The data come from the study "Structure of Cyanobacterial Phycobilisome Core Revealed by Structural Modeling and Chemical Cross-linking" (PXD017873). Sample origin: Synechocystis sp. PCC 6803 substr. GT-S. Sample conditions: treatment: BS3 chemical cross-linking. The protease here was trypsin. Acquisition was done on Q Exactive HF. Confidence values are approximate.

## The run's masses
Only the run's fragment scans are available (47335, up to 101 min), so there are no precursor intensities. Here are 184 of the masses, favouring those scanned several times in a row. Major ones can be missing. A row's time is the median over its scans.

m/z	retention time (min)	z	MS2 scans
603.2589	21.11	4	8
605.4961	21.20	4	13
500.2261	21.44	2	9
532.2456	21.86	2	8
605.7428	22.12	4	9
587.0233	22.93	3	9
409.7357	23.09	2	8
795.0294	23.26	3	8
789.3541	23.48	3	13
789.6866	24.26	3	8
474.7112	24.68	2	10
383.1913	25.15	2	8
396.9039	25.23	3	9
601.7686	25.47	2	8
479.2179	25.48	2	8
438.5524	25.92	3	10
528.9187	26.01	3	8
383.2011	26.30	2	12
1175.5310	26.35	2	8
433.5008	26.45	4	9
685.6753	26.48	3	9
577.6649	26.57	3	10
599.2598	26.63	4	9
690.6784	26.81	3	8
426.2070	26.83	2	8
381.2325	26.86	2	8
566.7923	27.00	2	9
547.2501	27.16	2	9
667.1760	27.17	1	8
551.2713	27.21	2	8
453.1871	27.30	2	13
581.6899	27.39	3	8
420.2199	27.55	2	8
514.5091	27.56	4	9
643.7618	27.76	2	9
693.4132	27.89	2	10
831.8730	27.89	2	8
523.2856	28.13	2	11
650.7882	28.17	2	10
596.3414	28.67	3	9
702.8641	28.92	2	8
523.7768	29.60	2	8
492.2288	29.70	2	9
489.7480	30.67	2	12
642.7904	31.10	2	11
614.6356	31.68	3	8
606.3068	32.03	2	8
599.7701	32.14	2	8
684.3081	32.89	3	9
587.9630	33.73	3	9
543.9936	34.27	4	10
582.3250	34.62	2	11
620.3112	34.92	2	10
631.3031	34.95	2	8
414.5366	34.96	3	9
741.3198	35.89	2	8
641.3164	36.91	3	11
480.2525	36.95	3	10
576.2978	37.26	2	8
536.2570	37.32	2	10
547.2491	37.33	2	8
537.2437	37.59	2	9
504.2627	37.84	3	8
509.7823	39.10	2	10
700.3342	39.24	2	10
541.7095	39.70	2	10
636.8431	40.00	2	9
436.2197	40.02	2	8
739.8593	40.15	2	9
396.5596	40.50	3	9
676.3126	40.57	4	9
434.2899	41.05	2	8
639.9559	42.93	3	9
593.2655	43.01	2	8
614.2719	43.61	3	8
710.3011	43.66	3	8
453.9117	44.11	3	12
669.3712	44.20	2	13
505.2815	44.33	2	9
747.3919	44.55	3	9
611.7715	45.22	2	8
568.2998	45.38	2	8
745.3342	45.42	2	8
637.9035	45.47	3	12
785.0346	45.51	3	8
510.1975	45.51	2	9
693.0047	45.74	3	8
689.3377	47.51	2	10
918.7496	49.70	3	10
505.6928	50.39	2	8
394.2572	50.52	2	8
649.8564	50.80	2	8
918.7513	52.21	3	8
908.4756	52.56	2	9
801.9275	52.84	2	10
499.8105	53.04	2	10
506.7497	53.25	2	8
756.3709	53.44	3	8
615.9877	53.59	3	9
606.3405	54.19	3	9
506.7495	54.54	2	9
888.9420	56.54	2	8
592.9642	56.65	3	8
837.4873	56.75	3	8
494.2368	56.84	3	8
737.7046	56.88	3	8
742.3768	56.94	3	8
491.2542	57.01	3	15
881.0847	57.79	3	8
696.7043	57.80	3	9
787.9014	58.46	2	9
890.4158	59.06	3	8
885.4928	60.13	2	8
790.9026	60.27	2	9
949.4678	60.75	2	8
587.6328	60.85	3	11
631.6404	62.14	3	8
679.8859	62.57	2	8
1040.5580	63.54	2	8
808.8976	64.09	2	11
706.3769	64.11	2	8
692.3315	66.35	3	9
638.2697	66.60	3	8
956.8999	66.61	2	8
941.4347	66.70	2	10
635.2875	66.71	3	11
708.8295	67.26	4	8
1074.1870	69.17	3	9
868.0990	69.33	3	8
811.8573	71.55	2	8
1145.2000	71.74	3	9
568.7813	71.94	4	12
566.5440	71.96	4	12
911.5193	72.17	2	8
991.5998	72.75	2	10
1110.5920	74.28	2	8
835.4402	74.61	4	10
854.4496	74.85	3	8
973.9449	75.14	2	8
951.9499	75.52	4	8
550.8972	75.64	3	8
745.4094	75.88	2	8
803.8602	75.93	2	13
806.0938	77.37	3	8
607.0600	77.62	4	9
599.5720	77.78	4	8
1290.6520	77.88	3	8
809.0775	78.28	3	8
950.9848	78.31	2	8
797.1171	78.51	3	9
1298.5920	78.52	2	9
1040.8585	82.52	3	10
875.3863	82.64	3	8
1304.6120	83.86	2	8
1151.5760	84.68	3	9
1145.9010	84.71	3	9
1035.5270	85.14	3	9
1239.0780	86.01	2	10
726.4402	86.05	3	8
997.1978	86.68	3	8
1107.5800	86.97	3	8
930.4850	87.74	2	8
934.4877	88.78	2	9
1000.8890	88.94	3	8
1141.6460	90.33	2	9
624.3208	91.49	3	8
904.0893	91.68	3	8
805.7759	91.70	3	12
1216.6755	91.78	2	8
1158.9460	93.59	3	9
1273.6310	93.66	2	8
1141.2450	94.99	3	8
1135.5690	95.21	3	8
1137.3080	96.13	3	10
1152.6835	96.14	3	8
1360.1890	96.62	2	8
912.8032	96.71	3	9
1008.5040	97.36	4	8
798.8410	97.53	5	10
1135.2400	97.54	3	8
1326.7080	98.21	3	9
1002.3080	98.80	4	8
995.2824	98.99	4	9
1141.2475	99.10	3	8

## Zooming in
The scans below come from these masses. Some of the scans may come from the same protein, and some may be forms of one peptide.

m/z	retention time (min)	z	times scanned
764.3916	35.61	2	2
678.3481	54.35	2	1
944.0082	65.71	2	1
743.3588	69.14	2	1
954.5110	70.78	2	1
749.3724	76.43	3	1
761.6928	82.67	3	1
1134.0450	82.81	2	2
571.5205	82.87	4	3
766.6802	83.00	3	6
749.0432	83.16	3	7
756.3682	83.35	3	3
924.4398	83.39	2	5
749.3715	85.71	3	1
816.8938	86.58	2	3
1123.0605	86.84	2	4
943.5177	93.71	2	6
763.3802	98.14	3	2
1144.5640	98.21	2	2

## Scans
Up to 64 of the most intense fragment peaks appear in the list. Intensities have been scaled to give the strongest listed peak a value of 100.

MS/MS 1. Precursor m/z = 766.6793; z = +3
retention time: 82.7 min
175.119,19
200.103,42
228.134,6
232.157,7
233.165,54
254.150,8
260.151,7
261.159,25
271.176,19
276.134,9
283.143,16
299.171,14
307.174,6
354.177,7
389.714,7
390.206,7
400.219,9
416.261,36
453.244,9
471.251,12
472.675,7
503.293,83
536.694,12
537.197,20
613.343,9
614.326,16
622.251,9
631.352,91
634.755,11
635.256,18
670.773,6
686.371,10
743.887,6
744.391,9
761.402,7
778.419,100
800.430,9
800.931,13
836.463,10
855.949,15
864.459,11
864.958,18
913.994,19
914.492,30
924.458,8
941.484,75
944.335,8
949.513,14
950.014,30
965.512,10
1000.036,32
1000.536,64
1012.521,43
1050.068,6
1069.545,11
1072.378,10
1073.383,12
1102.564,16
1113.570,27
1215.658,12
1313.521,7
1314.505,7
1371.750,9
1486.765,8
First choice: FLEGSELNELTAYFQSGALR with an iron(III) ion in place of three protons (+52.911 Da); the site is not settled (0.90)
Protein: Phycobiliprotein ApcE (apcE, Q55544)
Peak annotations: 175.119 [y1] | 228.134 [LN internal] | 233.165 [a2] | 261.159 [b2] | 271.176 [y2-NH3] | 276.134 [FQ internal] | 307.174 [y6-H2O 2+] | 389.714 [y7 2+] | 390.206 [b3] | 416.261 [y4] | 503.293 [y5] | 613.343 [y6-H2O] | 614.326 [y6-NH3] | 631.352 [y6] | 778.419 [y7] | 924.458 [y8-NH3] | 941.484 [y8] | 1012.521 [y9] | 1072.378 [b9] | 1073.383 [b9 13C] | 1113.570 [y10]

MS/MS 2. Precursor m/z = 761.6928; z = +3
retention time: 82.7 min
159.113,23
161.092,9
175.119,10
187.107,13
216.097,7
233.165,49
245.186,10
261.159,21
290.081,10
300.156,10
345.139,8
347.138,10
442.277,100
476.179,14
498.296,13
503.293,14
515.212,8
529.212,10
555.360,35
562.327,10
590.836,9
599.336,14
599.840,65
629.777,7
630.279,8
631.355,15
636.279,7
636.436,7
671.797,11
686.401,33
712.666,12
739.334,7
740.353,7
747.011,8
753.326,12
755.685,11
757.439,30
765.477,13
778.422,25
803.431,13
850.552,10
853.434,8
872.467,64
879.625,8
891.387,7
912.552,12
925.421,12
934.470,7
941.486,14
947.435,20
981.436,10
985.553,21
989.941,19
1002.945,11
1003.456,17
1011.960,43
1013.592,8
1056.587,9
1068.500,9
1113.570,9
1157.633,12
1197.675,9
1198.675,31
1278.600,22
First choice: FLEGSELNELTAYFQSGALR plus a calcium ion in place of two protons (+37.947 Da), site not determined (0.40)
Protein: Phycobiliprotein ApcE (apcE, Q55544), if the peptide is right
Peak annotations: 175.119 [y1] | 216.097 [SGA internal] | 233.165 [a2] | 261.159 [b2] | 300.156 [LEG internal] | 503.293 [y5] | 631.355 [y6] | 712.666 [y19 3+] | 755.685 [p-H2O 3+] | 778.422 [y7] | 941.486 [y8] | 947.435 [y17 2+] | 1002.945 [y18-H2O 2+] | 1011.960 [y18 2+] | 1068.500 [y19 2+] | 1113.570 [y10]

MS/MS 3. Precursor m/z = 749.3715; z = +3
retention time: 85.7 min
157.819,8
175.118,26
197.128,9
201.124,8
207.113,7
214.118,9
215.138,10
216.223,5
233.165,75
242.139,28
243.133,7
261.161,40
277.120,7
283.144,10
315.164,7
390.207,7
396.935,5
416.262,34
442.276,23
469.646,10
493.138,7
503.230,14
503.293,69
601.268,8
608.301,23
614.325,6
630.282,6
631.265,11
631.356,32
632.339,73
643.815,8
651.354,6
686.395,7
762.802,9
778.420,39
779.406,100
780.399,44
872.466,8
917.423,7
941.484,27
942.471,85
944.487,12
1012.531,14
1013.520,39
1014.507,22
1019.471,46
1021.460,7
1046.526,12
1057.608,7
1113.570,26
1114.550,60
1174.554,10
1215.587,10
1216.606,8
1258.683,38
Compared with scan 1, the neutral mass is about 51.92 Da lighter. Shared peaks include that scan's b2, b3, y1, y4 and y5.
First choice: FLEGSELNELTAYFQ(+0.98)SGALR (0.90)
Protein: Phycobiliprotein ApcE (apcE, Q55544)
Peak annotations: 175.118 [y1] | 197.128 [LT-H2O internal] | 215.138 [LT internal] | 233.165 [a2] | 243.133 [LE internal] | 261.161 [b2] | 277.120 [FQ(+0.98) internal] | 390.207 [b3] | 416.262 [y4] | 503.293 [y5] | 614.325 [y11 2+] | 632.339 [y6] | 779.406 [y7] | 942.471 [y8] | 1013.520 [y9] | 1019.471 [b9] | 1114.550 [y10] | 1215.587 [b11-H2O]

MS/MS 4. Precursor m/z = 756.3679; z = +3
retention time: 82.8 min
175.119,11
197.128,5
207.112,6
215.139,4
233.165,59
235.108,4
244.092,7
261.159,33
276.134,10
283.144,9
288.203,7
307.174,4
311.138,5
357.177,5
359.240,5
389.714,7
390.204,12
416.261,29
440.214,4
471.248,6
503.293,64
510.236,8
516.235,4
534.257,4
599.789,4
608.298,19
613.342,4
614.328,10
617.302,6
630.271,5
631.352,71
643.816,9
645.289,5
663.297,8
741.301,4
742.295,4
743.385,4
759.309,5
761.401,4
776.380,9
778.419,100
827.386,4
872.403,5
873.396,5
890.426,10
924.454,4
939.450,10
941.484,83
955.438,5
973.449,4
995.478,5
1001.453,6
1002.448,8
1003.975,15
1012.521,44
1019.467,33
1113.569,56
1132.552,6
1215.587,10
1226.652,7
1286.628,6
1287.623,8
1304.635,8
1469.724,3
Relative to scan 3, the neutral mass is about 20.99 Da heavier. The peaks in common include that scan's b2, b3, y1, y4 and y5.
First choice: FLEGSELNELTAYFQSGALR plus a sodium ion in place of a proton (+21.982 Da), site not determined (0.90)
Protein: Phycobiliprotein ApcE (apcE, Q55544)
Peak annotations: 175.119 [y1] | 197.128 [LT-H2O internal] | 207.112 [AY-CO internal] | 215.139 [LT internal] | 233.165 [a2] | 235.108 [AY internal] | 261.159 [b2] | 276.134 [FQ internal] | 283.144 [YF-CO internal] | 288.203 [y2] | 307.174 [y6-H2O 2+] | 311.138 [YF internal] | 357.177 [ELN internal] | 359.240 [y3] | 389.714 [y7 2+] | 390.204 [b3] | 416.261 [y4] | 471.248 [y8 2+] | 503.293 [y5] | 510.236 [AYFQ internal] | 534.257 [b5] | 613.342 [y6-H2O] | 614.328 [y6-NH3] | 631.352 [y6] | 645.289 [b6-H2O] | 663.297 [b6] | 776.380 [b7] | 778.419 [y7] | 873.396 [b8-NH3] | 890.426 [b8] | 924.454 [y8-NH3] | 939.450 [y17 2+] | 941.484 [y8] | 1003.975 [y18 2+] | 1012.521 [y9] | 1113.569 [y10] | 1226.652 [y11]

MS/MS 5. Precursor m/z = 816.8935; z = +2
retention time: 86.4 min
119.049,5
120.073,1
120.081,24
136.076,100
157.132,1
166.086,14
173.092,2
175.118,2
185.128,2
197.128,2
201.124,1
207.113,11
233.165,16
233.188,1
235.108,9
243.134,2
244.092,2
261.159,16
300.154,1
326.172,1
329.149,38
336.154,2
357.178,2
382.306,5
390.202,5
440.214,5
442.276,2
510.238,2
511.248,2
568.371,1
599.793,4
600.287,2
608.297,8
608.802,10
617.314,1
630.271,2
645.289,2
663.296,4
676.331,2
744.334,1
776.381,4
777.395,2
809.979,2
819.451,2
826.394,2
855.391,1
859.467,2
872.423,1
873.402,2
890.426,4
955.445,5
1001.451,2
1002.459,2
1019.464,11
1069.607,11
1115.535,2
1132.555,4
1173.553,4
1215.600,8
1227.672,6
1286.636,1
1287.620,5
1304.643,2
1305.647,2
Relative to scan 3, the neutral mass is about 613.32 Da lighter. Shared peaks include scan 3's b2, b3 and b9. Moved by the same mass: that scan's y7 to 166.086 (y1 here), y8 to 329.149 (y2 here).
First choice: FLEGSELNELTAYF (0.99)
Protein: Phycobiliprotein ApcE (apcE, Q55544)
Peak annotations: 120.081 [immonium F] | 136.076 [immonium Y] | 166.086 [y1] | 173.092 [TA internal] | 207.113 [AY-CO internal] | 233.165 [a2] | 235.108 [AY internal] | 243.134 [LE internal] | 244.092 [NE internal] | 261.159 [b2] | 300.154 [LEG internal] | 329.149 [y2] | 336.154 [TAY internal] | 357.178 [ELN internal] | 390.202 [b3] | 645.289 [b6-H2O] | 663.296 [b6] | 776.381 [b7] | 872.423 [b8-H2O] | 873.402 [b8-NH3] | 890.426 [b8] | 1001.451 [b9-H2O] | 1002.459 [b9-H2O 13C] | 1019.464 [b9] | 1115.535 [b10-NH3] | 1132.555 [b10] | 1215.600 [b11-H2O] | 1286.636 [b12-H2O] | 1287.620 [b12-NH3] | 1304.643 [b12] | 1305.647 [b12 13C]

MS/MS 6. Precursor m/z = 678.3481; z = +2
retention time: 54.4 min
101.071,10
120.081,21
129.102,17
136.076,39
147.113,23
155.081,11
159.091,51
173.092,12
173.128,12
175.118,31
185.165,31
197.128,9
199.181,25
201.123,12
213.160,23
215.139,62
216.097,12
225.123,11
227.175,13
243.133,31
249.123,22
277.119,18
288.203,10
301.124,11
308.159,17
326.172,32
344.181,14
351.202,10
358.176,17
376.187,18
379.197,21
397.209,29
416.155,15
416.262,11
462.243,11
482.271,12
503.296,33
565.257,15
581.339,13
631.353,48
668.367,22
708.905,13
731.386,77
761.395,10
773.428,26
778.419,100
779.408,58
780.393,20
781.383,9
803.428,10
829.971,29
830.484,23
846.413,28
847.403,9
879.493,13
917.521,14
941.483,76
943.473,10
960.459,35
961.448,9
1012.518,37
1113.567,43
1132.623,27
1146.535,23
Against scan 3, this peptide measures about 890.41 Da lighter. The peaks in common include that scan's y1, y4 and y5.
First choice: ELTAYFQSGALR (0.99)
Protein: Phycobiliprotein ApcE (apcE, Q55544)
Peak annotations: 101.071 [immonium Q] | 120.081 [immonium F] | 136.076 [immonium Y] | 155.081 [TA-H2O internal] | 173.092 [TA internal] | 175.118 [y1] | 215.139 [a2] | 216.097 [QS internal] | 225.123 [b2-H2O] | 243.133 [b2] | 288.203 [y2] | 326.172 [b3-H2O] | 344.181 [b3] | 397.209 [b4-H2O] | 416.262 [y4] | 462.243 [y8-H2O 2+] | 503.296 [y5] | 631.353 [y6] | 761.395 [y7-NH3] | 778.419 [y7] | 941.483 [y8] | 1012.518 [y9] | 1113.567 [y10]

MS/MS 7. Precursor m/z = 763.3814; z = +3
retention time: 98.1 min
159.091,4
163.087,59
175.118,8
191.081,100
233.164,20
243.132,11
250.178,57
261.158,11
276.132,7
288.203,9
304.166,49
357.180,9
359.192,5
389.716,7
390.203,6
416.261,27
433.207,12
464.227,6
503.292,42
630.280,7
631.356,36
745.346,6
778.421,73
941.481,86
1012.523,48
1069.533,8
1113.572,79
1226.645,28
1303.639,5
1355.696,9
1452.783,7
Relative to scan 1, this peptide measures about 9.89 Da lighter. Recurring here: scan 1's y4, y5, y6, y7, y7 2+, y8, y9 and y10.
First choice: (+43.01)-FLEGSELNELTAYFQSGALR (0.90)
Protein: Phycobiliprotein ApcE (apcE, Q55544)
Peak annotations: 163.087 [a1] | 175.118 [y1] | 191.081 [b1] | 243.132 [LE internal] | 276.132 [FQ internal] | 288.203 [y2] | 304.166 [b2] | 389.716 [y7 2+] | 416.261 [y4] | 433.207 [b3] | 503.292 [y5] | 631.356 [y6] | 778.421 [y7] | 941.481 [y8] | 1012.523 [y9] | 1113.572 [y10] | 1226.645 [y11] | 1355.696 [y12]

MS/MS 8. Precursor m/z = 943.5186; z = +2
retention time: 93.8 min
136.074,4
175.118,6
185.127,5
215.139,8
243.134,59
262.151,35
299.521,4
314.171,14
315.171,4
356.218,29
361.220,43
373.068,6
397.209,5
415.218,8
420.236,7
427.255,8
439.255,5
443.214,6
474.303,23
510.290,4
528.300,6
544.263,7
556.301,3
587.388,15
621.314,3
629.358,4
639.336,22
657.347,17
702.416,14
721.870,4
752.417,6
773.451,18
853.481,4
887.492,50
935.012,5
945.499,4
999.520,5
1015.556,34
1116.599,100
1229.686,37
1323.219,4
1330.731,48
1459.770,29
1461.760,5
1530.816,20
First choice: LEIAETLTQNADLIVSR (0.99)
Protein: Phycobiliprotein ApcE (apcE, Q55544)
Peak annotations: 175.118 [y1] | 185.127 [IA internal] | 215.139 [a2] | 243.134 [b2] | 262.151 [y2] | 314.171 [EIA internal] | 356.218 [b3] | 361.220 [y3] | 415.218 [IAET internal] | 427.255 [b4] | 443.214 [EIAE internal] | 474.303 [y4] | 528.300 [a5] | 556.301 [b5] | 587.388 [y5] | 639.336 [b6-H2O] | 657.347 [b6] | 702.416 [y6] | 752.417 [b7-H2O] | 773.451 [y7] | 887.492 [y8] | 1015.556 [y9] | 1116.599 [y10] | 1229.686 [y11] | 1330.731 [y12] | 1459.770 [y13] | 1530.816 [y14]

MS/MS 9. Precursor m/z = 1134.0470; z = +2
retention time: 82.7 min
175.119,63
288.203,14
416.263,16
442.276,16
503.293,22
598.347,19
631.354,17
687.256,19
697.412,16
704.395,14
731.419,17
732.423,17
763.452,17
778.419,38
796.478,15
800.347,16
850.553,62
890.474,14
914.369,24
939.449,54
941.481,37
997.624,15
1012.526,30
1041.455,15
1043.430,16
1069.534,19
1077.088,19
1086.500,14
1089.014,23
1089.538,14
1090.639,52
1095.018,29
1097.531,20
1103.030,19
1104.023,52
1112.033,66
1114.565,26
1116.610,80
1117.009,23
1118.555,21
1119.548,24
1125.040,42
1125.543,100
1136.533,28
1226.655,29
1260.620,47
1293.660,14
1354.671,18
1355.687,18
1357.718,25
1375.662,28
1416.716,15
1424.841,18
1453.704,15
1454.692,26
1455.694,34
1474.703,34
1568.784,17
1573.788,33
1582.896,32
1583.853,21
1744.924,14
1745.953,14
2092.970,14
The same neutral mass as scan 4, in a different charge state and at about the same time. A modification may sit on another residue here, which would move the fragments between the two sites. Recurring here: scan 4's y2, y4, y5, y6, y7, y8, y9 and y11.
First choice: FLEGSELNELTAYFQSGALR plus a sodium ion in place of a proton (+21.982 Da), site not determined (0.90)
Protein: Phycobiliprotein ApcE (apcE, Q55544)
Peak annotations: 175.119 [y1] | 288.203 [y2] | 416.263 [y4] | 503.293 [y5] | 631.354 [y6] | 778.419 [y7] | 941.481 [y8] | 1012.526 [y9] | 1041.455 [b9] | 1125.040 [p-H2O 2+] | 1125.543 [p-NH3 2+] | 1136.533 [b10-H2O] | 1226.655 [y11] | 1355.687 [y12] | 2092.970 [b19]

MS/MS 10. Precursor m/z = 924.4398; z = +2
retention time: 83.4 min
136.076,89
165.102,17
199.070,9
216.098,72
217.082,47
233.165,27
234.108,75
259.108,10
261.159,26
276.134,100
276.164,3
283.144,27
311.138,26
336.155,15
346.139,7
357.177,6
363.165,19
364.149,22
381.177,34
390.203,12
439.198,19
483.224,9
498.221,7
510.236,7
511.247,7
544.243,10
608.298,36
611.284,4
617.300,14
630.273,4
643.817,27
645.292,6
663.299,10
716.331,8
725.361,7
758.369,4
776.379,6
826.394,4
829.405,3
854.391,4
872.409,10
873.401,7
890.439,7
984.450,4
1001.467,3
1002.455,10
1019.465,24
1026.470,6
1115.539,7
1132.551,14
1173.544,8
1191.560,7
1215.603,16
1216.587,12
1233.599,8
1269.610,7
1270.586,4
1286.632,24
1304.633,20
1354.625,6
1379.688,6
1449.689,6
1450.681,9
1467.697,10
Relative to scan 5, the neutral mass is about 215.09 Da heavier. The peaks in common include that scan's b2, b3, b6, b7, b9, b10 and b12. Shifted by that mass: scan 5's y1 to 381.177 (y3 here), y2 to 544.243 (y4 here).
First choice: FLEGSELNELTAYFQS (0.99)
Protein: Phycobiliprotein ApcE (apcE, Q55544)
Peak annotations: 136.076 [immonium Y] | 216.098 [y2-H2O] | 217.082 [y2-NH3] | 233.165 [a2] | 234.108 [y2] | 261.159 [b2] | 276.134 [FQ internal] | 283.144 [YF-CO internal] | 311.138 [YF internal] | 336.155 [TAY internal] | 357.177 [ELN internal] | 363.165 [y3-H2O] | 364.149 [y3-NH3] | 381.177 [y3] | 390.203 [b3] | 439.198 [YFQ internal] | 483.224 [TAYF internal] | 510.236 [AYFQ internal] | 544.243 [y4] | 645.292 [b6-H2O] | 663.299 [b6] | 716.331 [y6] | 758.369 [b7-H2O] | 776.379 [b7] | 829.405 [y7] | 872.409 [b8-H2O] | 873.401 [b8-NH3] | 1001.467 [b9-H2O] | 1019.465 [b9] | 1115.539 [b10-NH3] | 1132.551 [b10] | 1215.603 [b11-H2O] | 1216.587 [b11-NH3] | 1233.599 [b11] | 1286.632 [b12-H2O] | 1304.633 [b12] | 1449.689 [b13-H2O] | 1450.681 [b13-NH3] | 1467.697 [b13]

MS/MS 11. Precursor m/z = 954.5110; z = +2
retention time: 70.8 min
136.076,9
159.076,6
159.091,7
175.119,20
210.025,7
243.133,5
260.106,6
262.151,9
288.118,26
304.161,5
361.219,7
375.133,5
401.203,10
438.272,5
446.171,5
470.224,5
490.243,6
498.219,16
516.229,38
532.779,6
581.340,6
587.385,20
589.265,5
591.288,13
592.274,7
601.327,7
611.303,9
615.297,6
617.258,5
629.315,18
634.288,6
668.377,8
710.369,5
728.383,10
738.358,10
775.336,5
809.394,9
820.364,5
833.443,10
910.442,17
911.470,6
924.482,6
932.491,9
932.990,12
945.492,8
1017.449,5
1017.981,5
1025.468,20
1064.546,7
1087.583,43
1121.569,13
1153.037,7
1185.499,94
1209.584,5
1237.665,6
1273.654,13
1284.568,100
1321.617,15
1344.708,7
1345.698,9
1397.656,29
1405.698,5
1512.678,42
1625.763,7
First choice: no peptide assigned

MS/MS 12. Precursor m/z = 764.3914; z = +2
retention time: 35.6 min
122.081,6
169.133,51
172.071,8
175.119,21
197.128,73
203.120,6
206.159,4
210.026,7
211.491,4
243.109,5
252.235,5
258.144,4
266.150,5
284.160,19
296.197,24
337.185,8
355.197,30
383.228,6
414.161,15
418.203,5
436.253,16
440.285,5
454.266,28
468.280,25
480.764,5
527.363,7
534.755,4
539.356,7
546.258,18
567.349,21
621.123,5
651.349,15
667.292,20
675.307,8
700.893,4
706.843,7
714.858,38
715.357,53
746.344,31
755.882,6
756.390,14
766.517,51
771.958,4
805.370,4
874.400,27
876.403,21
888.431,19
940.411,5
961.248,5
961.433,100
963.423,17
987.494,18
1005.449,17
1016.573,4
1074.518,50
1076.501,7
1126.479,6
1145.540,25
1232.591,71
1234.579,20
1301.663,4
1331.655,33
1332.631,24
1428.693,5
First choice: VPVSAISQAEQQDR (0.99)
Protein: Phycobiliprotein ApcE (apcE, Q55544)
Peak annotations: 169.133 [a2] | 175.119 [y1] | 197.128 [b2] | 258.144 [VSA internal] | 266.150 [PVS-H2O internal] | 284.160 [PVS internal] | 296.197 [b3] | 355.197 [PVSA internal] | 383.228 [b4] | 418.203 [y3] | 436.253 [b5-H2O] | 454.266 [b5] | 468.280 [PVSAI internal] | 539.356 [a6] | 546.258 [y4] | 567.349 [b6] | 675.307 [y5] | 714.858 [y13 2+] | 715.357 [y13 2+ 13C] | 746.344 [y6] | 755.882 [p-NH3 2+] | 874.400 [y7] | 961.433 [y8] | 1074.518 [y9] | 1232.591 [y11] | 1331.655 [y12]

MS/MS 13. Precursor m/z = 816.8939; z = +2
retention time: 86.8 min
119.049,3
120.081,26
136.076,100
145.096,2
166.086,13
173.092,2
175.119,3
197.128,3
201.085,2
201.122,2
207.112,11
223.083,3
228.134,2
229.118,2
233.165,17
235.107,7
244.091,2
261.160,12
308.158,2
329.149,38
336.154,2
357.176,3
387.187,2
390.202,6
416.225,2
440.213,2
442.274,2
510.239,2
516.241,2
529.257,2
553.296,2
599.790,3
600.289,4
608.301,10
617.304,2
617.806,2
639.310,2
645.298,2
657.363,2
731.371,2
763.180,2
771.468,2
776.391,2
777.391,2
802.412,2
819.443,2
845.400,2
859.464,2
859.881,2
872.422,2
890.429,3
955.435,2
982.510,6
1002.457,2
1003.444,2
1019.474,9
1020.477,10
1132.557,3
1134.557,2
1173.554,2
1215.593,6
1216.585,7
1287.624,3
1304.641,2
Same precursor as scan 5 and at about the same time. The peaks in common include that scan's b3, b7, b8, b9, b10, b12, y1 and y2.
First choice: FLEGSELNELTAYF (0.99)
Protein: Phycobiliprotein ApcE (apcE, Q55544)
Peak annotations: 120.081 [immonium F] | 136.076 [immonium Y] | 145.096 [TA-CO internal] | 166.086 [y1] | 173.092 [TA internal] | 207.112 [AY-CO internal] | 228.134 [LN internal] | 233.165 [a2] | 235.107 [AY internal] | 244.091 [NE internal] | 261.160 [b2] | 329.149 [y2] | 336.154 [TAY internal] | 357.176 [ELN internal] | 387.187 [LEGS internal] | 390.202 [b3] | 516.241 [b5-H2O] | 645.298 [b6-H2O] | 776.391 [b7] | 872.422 [b8-H2O] | 890.429 [b8] | 1002.457 [b9-NH3] | 1019.474 [b9] | 1020.477 [b9 13C] | 1132.557 [b10] | 1215.593 [b11-H2O] | 1216.585 [b11-NH3] | 1287.624 [b12-NH3] | 1304.641 [b12]

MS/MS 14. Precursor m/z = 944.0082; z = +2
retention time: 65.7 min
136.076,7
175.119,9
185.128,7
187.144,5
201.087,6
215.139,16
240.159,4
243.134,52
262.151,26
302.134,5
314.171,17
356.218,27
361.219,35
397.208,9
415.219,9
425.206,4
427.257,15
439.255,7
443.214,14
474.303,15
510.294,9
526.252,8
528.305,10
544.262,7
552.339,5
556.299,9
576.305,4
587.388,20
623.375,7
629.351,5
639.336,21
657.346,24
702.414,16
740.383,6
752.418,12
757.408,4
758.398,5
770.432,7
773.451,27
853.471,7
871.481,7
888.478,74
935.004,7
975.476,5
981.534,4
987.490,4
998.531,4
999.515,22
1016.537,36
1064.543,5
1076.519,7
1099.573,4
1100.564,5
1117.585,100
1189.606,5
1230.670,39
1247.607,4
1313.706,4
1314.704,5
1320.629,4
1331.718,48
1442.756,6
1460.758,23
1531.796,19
Compared with scan 8, this peptide measures about 0.98 Da heavier. Shared peaks include that scan's b6, y1, y2, y3, y4, y5, y6 and y7. Shifted by that mass: scan 8's y8 to 888.478, y9 to 1016.537, y10 to 1117.585, y11 to 1230.670, y12 to 1331.718.
First choice: LEIAETLTQN(+0.98)ADLIVSR (0.99)
Protein: Phycobiliprotein ApcE (apcE, Q55544)
Peak annotations: 175.119 [y1] | 185.128 [IA internal] | 201.087 [AE internal] | 215.139 [a2] | 243.134 [b2] | 262.151 [y2] | 302.134 [AET internal] | 314.171 [EIA internal] | 356.218 [b3] | 361.219 [y3] | 415.219 [IAET internal] | 427.257 [b4] | 443.214 [EIAE internal] | 474.303 [y4] | 528.305 [a5] | 556.299 [b5] | 587.388 [y5] | 629.351 [a6] | 639.336 [b6-H2O] | 657.346 [b6] | 702.414 [y6] | 752.418 [b7-H2O] | 770.432 [b7] | 773.451 [y7] | 853.471 [b8-H2O] | 871.481 [b8] | 888.478 [y8] | 935.004 [p-H2O 2+] | 981.534 [b9-H2O] | 998.531 [y9-H2O] | 999.515 [y9-NH3] | 1016.537 [y9] | 1099.573 [y10-H2O] | 1100.564 [y10-NH3] | 1117.585 [y10] | 1230.670 [y11] | 1313.706 [y12-H2O] | 1314.704 [y12-H2O 13C] | 1331.718 [y12] | 1442.756 [y13-H2O] | 1460.758 [y13] | 1531.796 [y14]

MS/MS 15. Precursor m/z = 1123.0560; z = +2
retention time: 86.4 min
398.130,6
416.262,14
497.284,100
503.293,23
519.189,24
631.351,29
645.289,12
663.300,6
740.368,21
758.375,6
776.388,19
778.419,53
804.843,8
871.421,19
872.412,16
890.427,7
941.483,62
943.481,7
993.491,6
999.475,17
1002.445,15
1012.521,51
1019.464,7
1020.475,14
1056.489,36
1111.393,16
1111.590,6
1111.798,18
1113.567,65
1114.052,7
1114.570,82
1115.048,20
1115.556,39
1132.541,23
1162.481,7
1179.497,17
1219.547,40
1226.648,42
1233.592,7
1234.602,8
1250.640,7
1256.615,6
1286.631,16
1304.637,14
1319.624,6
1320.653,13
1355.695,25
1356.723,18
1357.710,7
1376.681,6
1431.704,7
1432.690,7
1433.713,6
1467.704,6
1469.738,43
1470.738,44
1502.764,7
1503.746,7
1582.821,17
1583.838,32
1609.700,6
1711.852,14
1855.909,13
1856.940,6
Relative to scan 3, the neutral mass is about 1.00 Da lighter. The peaks in common include that scan's b9, y4 and y5. Moved by the same mass: scan 3's y6 to 631.351, y7 to 778.419, y8 to 941.483, y9 to 1012.521, y10 to 1113.567.
First choice: FLEGSELNELTAYFQSGALR (0.99)
Protein: Phycobiliprotein ApcE (apcE, Q55544)
Peak annotations: 416.262 [y4] | 503.293 [y5] | 631.351 [y6] | 645.289 [b6-H2O] | 663.300 [b6] | 758.375 [b7-H2O] | 776.388 [b7] | 778.419 [y7] | 872.412 [b8-H2O] | 890.427 [b8] | 941.483 [y8] | 1002.445 [b9-NH3] | 1012.521 [y9] | 1019.464 [b9] | 1113.567 [y10] | 1114.052 [p-H2O 2+] | 1114.570 [y10 13C] | 1132.541 [b10] | 1226.648 [y11] | 1233.592 [b11] | 1234.602 [b11 13C] | 1286.631 [b12-H2O] | 1304.637 [b12] | 1355.695 [y12] | 1467.704 [b13] | 1469.738 [y13] | 1470.738 [y13 13C] | 1582.821 [y14] | 1583.838 [y14 13C] | 1711.852 [y15] | 1855.909 [y17]

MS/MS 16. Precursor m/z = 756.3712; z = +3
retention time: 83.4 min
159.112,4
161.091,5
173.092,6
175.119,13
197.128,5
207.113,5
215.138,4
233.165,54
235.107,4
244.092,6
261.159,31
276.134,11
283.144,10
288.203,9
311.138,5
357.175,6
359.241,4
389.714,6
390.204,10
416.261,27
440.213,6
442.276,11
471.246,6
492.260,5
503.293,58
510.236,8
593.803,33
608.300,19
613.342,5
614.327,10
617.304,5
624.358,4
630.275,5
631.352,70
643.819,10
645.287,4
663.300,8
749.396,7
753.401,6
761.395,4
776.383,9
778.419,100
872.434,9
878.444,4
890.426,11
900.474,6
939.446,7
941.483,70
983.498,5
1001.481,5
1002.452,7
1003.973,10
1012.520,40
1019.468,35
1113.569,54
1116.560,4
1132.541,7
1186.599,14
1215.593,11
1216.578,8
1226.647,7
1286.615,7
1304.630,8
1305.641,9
First choice: not identified

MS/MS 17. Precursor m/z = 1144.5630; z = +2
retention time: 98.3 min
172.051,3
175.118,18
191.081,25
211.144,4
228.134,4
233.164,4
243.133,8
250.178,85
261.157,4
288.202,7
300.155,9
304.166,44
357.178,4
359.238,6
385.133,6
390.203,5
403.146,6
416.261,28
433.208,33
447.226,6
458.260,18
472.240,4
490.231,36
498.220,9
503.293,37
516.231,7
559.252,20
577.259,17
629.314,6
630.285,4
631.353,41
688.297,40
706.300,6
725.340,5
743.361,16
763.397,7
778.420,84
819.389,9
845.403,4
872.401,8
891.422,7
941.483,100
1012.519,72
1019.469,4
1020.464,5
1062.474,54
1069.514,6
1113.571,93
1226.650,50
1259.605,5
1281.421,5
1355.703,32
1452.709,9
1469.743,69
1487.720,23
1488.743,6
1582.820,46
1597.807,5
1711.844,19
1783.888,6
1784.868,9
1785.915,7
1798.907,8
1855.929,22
The same neutral mass as scan 7, in a different charge state and at about the same time. Shared peaks include scan 7's y5, y6, y7, y8, y9, y10, y11 and y12.
First choice: (+43.01)-FLEGSELNELTAYFQSGALR (0.90)
Protein: Phycobiliprotein ApcE (apcE, Q55544)
Peak annotations: 175.118 [y1] | 191.081 [b1] | 228.134 [LN internal] | 243.133 [LE internal] | 288.202 [y2] | 300.155 [LEG internal] | 304.166 [b2] | 357.178 [ELN internal] | 359.238 [y3] | 403.146 [EGSE internal] | 416.261 [y4] | 433.208 [b3] | 490.231 [b4] | 503.293 [y5] | 559.252 [b5-H2O] | 577.259 [b5] | 631.353 [y6] | 688.297 [b6-H2O] | 706.300 [b6] | 778.420 [y7] | 819.389 [b7] | 941.483 [y8] | 1012.519 [y9] | 1062.474 [b9] | 1113.571 [y10] | 1226.650 [y11] | 1355.703 [y12] | 1452.709 [y13-NH3] | 1469.743 [y13] | 1582.820 [y14] | 1711.844 [y15] | 1798.907 [y16] | 1855.929 [y17]

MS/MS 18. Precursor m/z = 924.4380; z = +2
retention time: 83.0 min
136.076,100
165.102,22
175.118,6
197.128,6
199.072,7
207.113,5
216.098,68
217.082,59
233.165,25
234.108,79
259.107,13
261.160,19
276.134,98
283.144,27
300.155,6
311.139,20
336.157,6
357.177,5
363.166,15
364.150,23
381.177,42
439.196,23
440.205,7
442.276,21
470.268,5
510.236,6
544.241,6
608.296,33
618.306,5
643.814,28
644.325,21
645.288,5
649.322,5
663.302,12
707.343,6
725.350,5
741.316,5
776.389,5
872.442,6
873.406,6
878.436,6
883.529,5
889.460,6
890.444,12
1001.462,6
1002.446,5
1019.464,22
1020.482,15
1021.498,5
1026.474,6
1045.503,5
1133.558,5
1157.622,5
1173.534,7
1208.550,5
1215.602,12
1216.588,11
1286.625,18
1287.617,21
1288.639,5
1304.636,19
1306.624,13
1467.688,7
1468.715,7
Same precursor as scan 10 and at about the same time. Shared peaks include scan 10's b6, b7, b9, b12, b13, y2, y3 and y4.
First choice: FLEGSELNELTAYFQS (0.90)
Protein: Phycobiliprotein ApcE (apcE, Q55544)
Peak annotations: 136.076 [immonium Y] | 216.098 [y2-H2O] | 217.082 [y2-NH3] | 233.165 [a2] | 234.108 [y2] | 261.160 [b2] | 276.134 [FQ internal] | 283.144 [YF-CO internal] | 300.155 [LEG internal] | 311.139 [YF internal] | 336.157 [TAY internal] | 357.177 [ELN internal] | 363.166 [y3-H2O] | 364.150 [y3-NH3] | 381.177 [y3] | 439.196 [YFQ internal] | 510.236 [AYFQ internal] | 544.241 [y4] | 645.288 [b6-H2O] | 663.302 [b6] | 776.389 [b7] | 873.406 [b8-NH3] | 1001.462 [b9-H2O] | 1002.446 [b9-NH3] | 1019.464 [b9] | 1215.602 [b11-H2O] | 1216.588 [b11-NH3] | 1286.625 [b12-H2O] | 1287.617 [b12-NH3] | 1304.636 [b12] | 1467.688 [b13]

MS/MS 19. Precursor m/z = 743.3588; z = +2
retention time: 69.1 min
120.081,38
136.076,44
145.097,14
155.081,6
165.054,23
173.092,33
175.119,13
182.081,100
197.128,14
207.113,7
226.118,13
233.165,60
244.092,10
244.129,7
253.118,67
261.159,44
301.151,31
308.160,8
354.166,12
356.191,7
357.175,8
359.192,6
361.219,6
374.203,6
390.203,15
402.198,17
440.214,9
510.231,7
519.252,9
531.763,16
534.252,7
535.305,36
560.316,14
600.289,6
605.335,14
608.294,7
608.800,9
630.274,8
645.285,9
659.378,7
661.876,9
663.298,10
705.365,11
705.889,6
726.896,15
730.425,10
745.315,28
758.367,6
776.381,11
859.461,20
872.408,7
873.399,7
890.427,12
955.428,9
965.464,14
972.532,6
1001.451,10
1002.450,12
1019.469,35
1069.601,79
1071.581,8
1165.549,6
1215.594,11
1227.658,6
Against scan 5, this peptide measures about 147.07 Da lighter. Recurring here: that scan's b2, b3, b6, b7, b8 and b9. Shifted by that mass: scan 5's y2 to 182.081 (y1 here).
First choice: FLEGSELNELTAY (0.99)
Protein: Phycobiliprotein ApcE (apcE, Q55544)
Peak annotations: 120.081 [immonium F] | 136.076 [immonium Y] | 145.097 [TA-CO internal] | 155.081 [TA-H2O internal] | 173.092 [TA internal] | 182.081 [y1] | 233.165 [a2] | 244.092 [NE internal] | 253.118 [y2] | 261.159 [b2] | 354.166 [y3] | 357.175 [ELN internal] | 390.203 [b3] | 534.252 [b5] | 645.285 [b6-H2O] | 663.298 [b6] | 758.367 [b7-H2O] | 776.381 [b7] | 872.408 [b8-H2O] | 873.399 [b8-NH3] | 890.427 [b8] | 1001.451 [b9-H2O] | 1002.450 [b9-H2O 13C] | 1019.469 [b9] | 1215.594 [b11-H2O]

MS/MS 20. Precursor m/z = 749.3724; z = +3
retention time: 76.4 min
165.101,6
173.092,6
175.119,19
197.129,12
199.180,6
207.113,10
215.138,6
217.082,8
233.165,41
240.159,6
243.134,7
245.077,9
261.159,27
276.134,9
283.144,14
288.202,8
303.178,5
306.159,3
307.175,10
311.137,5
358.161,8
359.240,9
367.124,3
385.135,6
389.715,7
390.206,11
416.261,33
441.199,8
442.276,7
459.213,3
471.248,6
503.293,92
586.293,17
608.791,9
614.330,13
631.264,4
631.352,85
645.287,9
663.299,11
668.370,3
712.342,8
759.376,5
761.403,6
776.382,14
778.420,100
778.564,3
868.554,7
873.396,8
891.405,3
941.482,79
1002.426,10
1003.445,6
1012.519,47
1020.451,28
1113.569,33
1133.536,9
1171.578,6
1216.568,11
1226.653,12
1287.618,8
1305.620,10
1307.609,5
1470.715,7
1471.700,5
Same precursor as scan 3, but 9 min earlier. A modification may sit on another residue here, which would move the fragments between the two sites. The peaks in common include scan 3's b2, b3, y1, y4 and y5.
First choice: FLEGSELN(+0.98)ELTAYFQSGALR (0.99)
Protein: Phycobiliprotein ApcE (apcE, Q55544)
Peak annotations: 173.092 [TA internal] | 175.119 [y1] | 197.129 [LT-H2O internal] | 215.138 [LT internal] | 217.082 [SE internal] | 233.165 [a2] | 243.134 [LE internal] | 245.077 [N(+0.98)E internal] | 261.159 [b2] | 276.134 [FQ internal] | 283.144 [YF-CO internal] | 288.202 [y2] | 307.175 [y6-H2O 2+] | 311.137 [YF internal] | 358.161 [ELN(+0.98) internal] | 359.240 [y3] | 389.715 [y7 2+] | 390.206 [b3] | 416.261 [y4] | 471.248 [y8 2+] | 503.293 [y5] | 614.330 [y6-NH3] | 631.352 [y6] | 645.287 [b6-H2O] | 663.299 [b6] | 776.382 [b7] | 778.420 [y7] | 873.396 [b8-H2O] | 891.405 [b8] | 941.482 [y8] | 1012.519 [y9] | 1020.451 [b9] | 1113.569 [y10] | 1133.536 [b10] | 1216.568 [b11-H2O] | 1226.653 [y11] | 1287.618 [b12-H2O] | 1305.620 [b12] | 1470.715 [y13]

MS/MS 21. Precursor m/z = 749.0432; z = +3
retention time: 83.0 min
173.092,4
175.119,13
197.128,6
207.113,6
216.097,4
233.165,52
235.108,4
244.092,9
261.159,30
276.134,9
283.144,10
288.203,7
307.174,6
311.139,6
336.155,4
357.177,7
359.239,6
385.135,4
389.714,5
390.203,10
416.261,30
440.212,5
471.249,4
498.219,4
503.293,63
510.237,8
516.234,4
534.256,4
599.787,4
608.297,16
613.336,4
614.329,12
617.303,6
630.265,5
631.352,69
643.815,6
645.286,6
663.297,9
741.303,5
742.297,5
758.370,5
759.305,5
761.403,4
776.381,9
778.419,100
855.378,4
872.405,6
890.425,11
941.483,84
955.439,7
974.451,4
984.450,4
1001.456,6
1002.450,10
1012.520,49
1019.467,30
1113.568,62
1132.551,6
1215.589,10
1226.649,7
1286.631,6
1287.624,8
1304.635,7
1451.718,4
Same neutral mass as scan 15, in a different charge state, but 3 min earlier. The peaks in common include scan 15's y4, y5, y6, y7, y8, y9, y10 and y11.
First choice: FLEGSELNELTAYFQSGALR (0.99)
Protein: Phycobiliprotein ApcE (apcE, Q55544)
Peak annotations: 173.092 [TA internal] | 175.119 [y1] | 207.113 [AY-CO internal] | 216.097 [QS internal] | 233.165 [a2] | 235.108 [AY internal] | 244.092 [NE internal] | 261.159 [b2] | 276.134 [FQ internal] | 283.144 [YF-CO internal] | 288.203 [y2] | 307.174 [y6-H2O 2+] | 311.139 [YF internal] | 336.155 [TAY internal] | 357.177 [ELN internal] | 359.239 [y3] | 389.714 [y7 2+] | 390.203 [b3] | 416.261 [y4] | 471.249 [y8 2+] | 503.293 [y5] | 510.237 [AYFQ internal] | 534.256 [b5] | 613.336 [y6-H2O] | 614.329 [y6-NH3] | 631.352 [y6] | 645.286 [b6-H2O] | 663.297 [b6] | 758.370 [b7-H2O] | 776.381 [b7] | 778.419 [y7] | 890.425 [b8] | 941.483 [y8] | 1001.456 [b9-H2O] | 1002.450 [b9-NH3] | 1012.520 [y9] | 1019.467 [b9] | 1113.568 [y10] | 1132.551 [b10] | 1215.589 [b11-H2O] | 1226.649 [y11] | 1286.631 [b12-H2O] | 1287.624 [b12-H2O 13C] | 1304.635 [b12] | 1451.718 [y13-H2O]

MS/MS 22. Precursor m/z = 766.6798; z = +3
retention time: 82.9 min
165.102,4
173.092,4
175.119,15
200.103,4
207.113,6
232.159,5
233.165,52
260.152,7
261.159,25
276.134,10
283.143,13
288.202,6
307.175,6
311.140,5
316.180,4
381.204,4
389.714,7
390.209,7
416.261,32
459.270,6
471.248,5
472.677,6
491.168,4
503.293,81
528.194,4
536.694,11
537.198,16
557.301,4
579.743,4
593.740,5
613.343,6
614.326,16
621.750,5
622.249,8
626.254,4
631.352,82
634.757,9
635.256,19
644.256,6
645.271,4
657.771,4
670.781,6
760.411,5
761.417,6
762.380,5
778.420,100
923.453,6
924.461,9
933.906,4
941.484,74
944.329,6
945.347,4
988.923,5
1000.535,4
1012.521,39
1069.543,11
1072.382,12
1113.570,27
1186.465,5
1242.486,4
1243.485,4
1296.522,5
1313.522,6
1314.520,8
Same precursor as scan 1 and at about the same time. Recurring here: that scan's y4, y5, y6, y7, y7 2+, y8, y9 and y10.
First choice: FLEGSELNELTAYFQSGALR + an iron(III) ion in place of three protons (+52.911 Da) (site open) (0.90)
Protein: Phycobiliprotein ApcE (apcE, Q55544)
Peak annotations: 173.092 [TA internal] | 175.119 [y1] | 233.165 [a2] | 261.159 [b2] | 276.134 [FQ internal] | 283.143 [YF-CO internal] | 288.202 [y2] | 307.175 [y6-H2O 2+] | 311.140 [YF internal] | 316.180 [y6 2+] | 381.204 [y7-NH3 2+] | 389.714 [y7 2+] | 416.261 [y4] | 471.248 [y8 2+] | 503.293 [y5] | 613.343 [y6-H2O] | 614.326 [y6-NH3] | 631.352 [y6] | 760.411 [y7-H2O] | 778.420 [y7] | 924.461 [y8-NH3] | 941.484 [y8] | 1012.521 [y9] | 1072.382 [b9] | 1113.570 [y10]

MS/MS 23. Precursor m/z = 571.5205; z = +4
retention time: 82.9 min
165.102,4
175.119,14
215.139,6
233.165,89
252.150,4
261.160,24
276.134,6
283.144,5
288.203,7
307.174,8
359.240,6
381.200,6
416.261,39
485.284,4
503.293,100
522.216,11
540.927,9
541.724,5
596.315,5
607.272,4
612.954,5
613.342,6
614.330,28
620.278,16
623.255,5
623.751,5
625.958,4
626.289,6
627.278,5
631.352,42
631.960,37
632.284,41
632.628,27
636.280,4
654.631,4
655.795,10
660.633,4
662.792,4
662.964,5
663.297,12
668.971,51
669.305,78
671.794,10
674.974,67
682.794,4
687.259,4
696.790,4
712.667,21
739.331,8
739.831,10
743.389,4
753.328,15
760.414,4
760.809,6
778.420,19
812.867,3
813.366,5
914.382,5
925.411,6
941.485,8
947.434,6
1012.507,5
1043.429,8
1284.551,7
Compared with scan 21, the neutral mass is about 37.95 Da heavier. The peaks in common include that scan's y1, y2, y3, y4, y5, y6, y7 and y8.
First choice: FLEGSELNELTAYFQSGALR with a calcium ion in place of two protons (+37.947 Da) (unlocalised) (0.90)
Protein: Phycobiliprotein ApcE (apcE, Q55544)
Peak annotations: 175.119 [y1] | 215.139 [LT internal] | 233.165 [a2] | 252.150 [y5 2+] | 261.160 [b2] | 276.134 [FQ internal] | 288.203 [y2] | 307.174 [y6-H2O 2+] | 359.240 [y3] | 381.200 [y7-NH3 2+] | 416.261 [y4] | 485.284 [y5-H2O] | 503.293 [y5] | 613.342 [y6-H2O] | 614.330 [y6-NH3] | 631.352 [y6] | 663.297 [b6] | 760.414 [y7-H2O] | 778.420 [y7] | 941.485 [y8] | 947.434 [y17 2+]

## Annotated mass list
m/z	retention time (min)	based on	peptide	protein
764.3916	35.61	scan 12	VPVSAISQAEQQDR	apcE
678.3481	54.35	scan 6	ELTAYFQSGALR	apcE
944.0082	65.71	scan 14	LEIAETLTQN(+0.98)ADLIVSR	apcE
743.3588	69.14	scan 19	FLEGSELNELTAY	apcE
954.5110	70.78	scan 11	unassigned	-
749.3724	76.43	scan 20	FLEGSELN(+0.98)ELTAYFQSGALR	apcE
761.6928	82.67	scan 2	FLEGSELNELTAYFQSGALR, carrying a calcium ion in place of two protons (+37.947 Da) at an undetermined site (only a guess)	apcE, if the peptide is right
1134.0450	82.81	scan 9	FLEGSELNELTAYFQSGALR and a sodium ion in place of a proton (+21.982 Da), position not fixed by the fragments	apcE
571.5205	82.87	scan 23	FLEGSELNELTAYFQSGALR plus a calcium ion in place of two protons (+37.947 Da), site not determined	apcE
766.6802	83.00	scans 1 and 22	FLEGSELNELTAYFQSGALR + an iron(III) ion in place of three protons (+52.911 Da) (site open)	apcE
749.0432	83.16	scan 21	FLEGSELNELTAYFQSGALR	apcE
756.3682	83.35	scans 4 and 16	FLEGSELNELTAYFQSGALR with a sodium ion in place of a proton (+21.982 Da) (unlocalised)	apcE
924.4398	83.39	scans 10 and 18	FLEGSELNELTAYFQS	apcE
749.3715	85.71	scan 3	FLEGSELNELTAYFQ(+0.98)SGALR	apcE
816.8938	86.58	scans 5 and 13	FLEGSELNELTAYF	apcE
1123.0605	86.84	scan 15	FLEGSELNELTAYFQSGALR	apcE
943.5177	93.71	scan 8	LEIAETLTQNADLIVSR	apcE
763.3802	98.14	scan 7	(+43.01)-FLEGSELNELTAYFQSGALR	apcE
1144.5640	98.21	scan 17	(+43.01)-FLEGSELNELTAYFQSGALR	apcE

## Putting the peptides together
- Scans 1, 3, 4, 5, 6, 7, 8, 9, 10, 12, 13, 14, 15, 17, 18, 19, 20, 21, 22 and 23: 7 peptides of Phycobiliprotein ApcE (apcE, Q55544). These scans cover residues 20-70 of its 896 residues. Scan 2 may belong here too.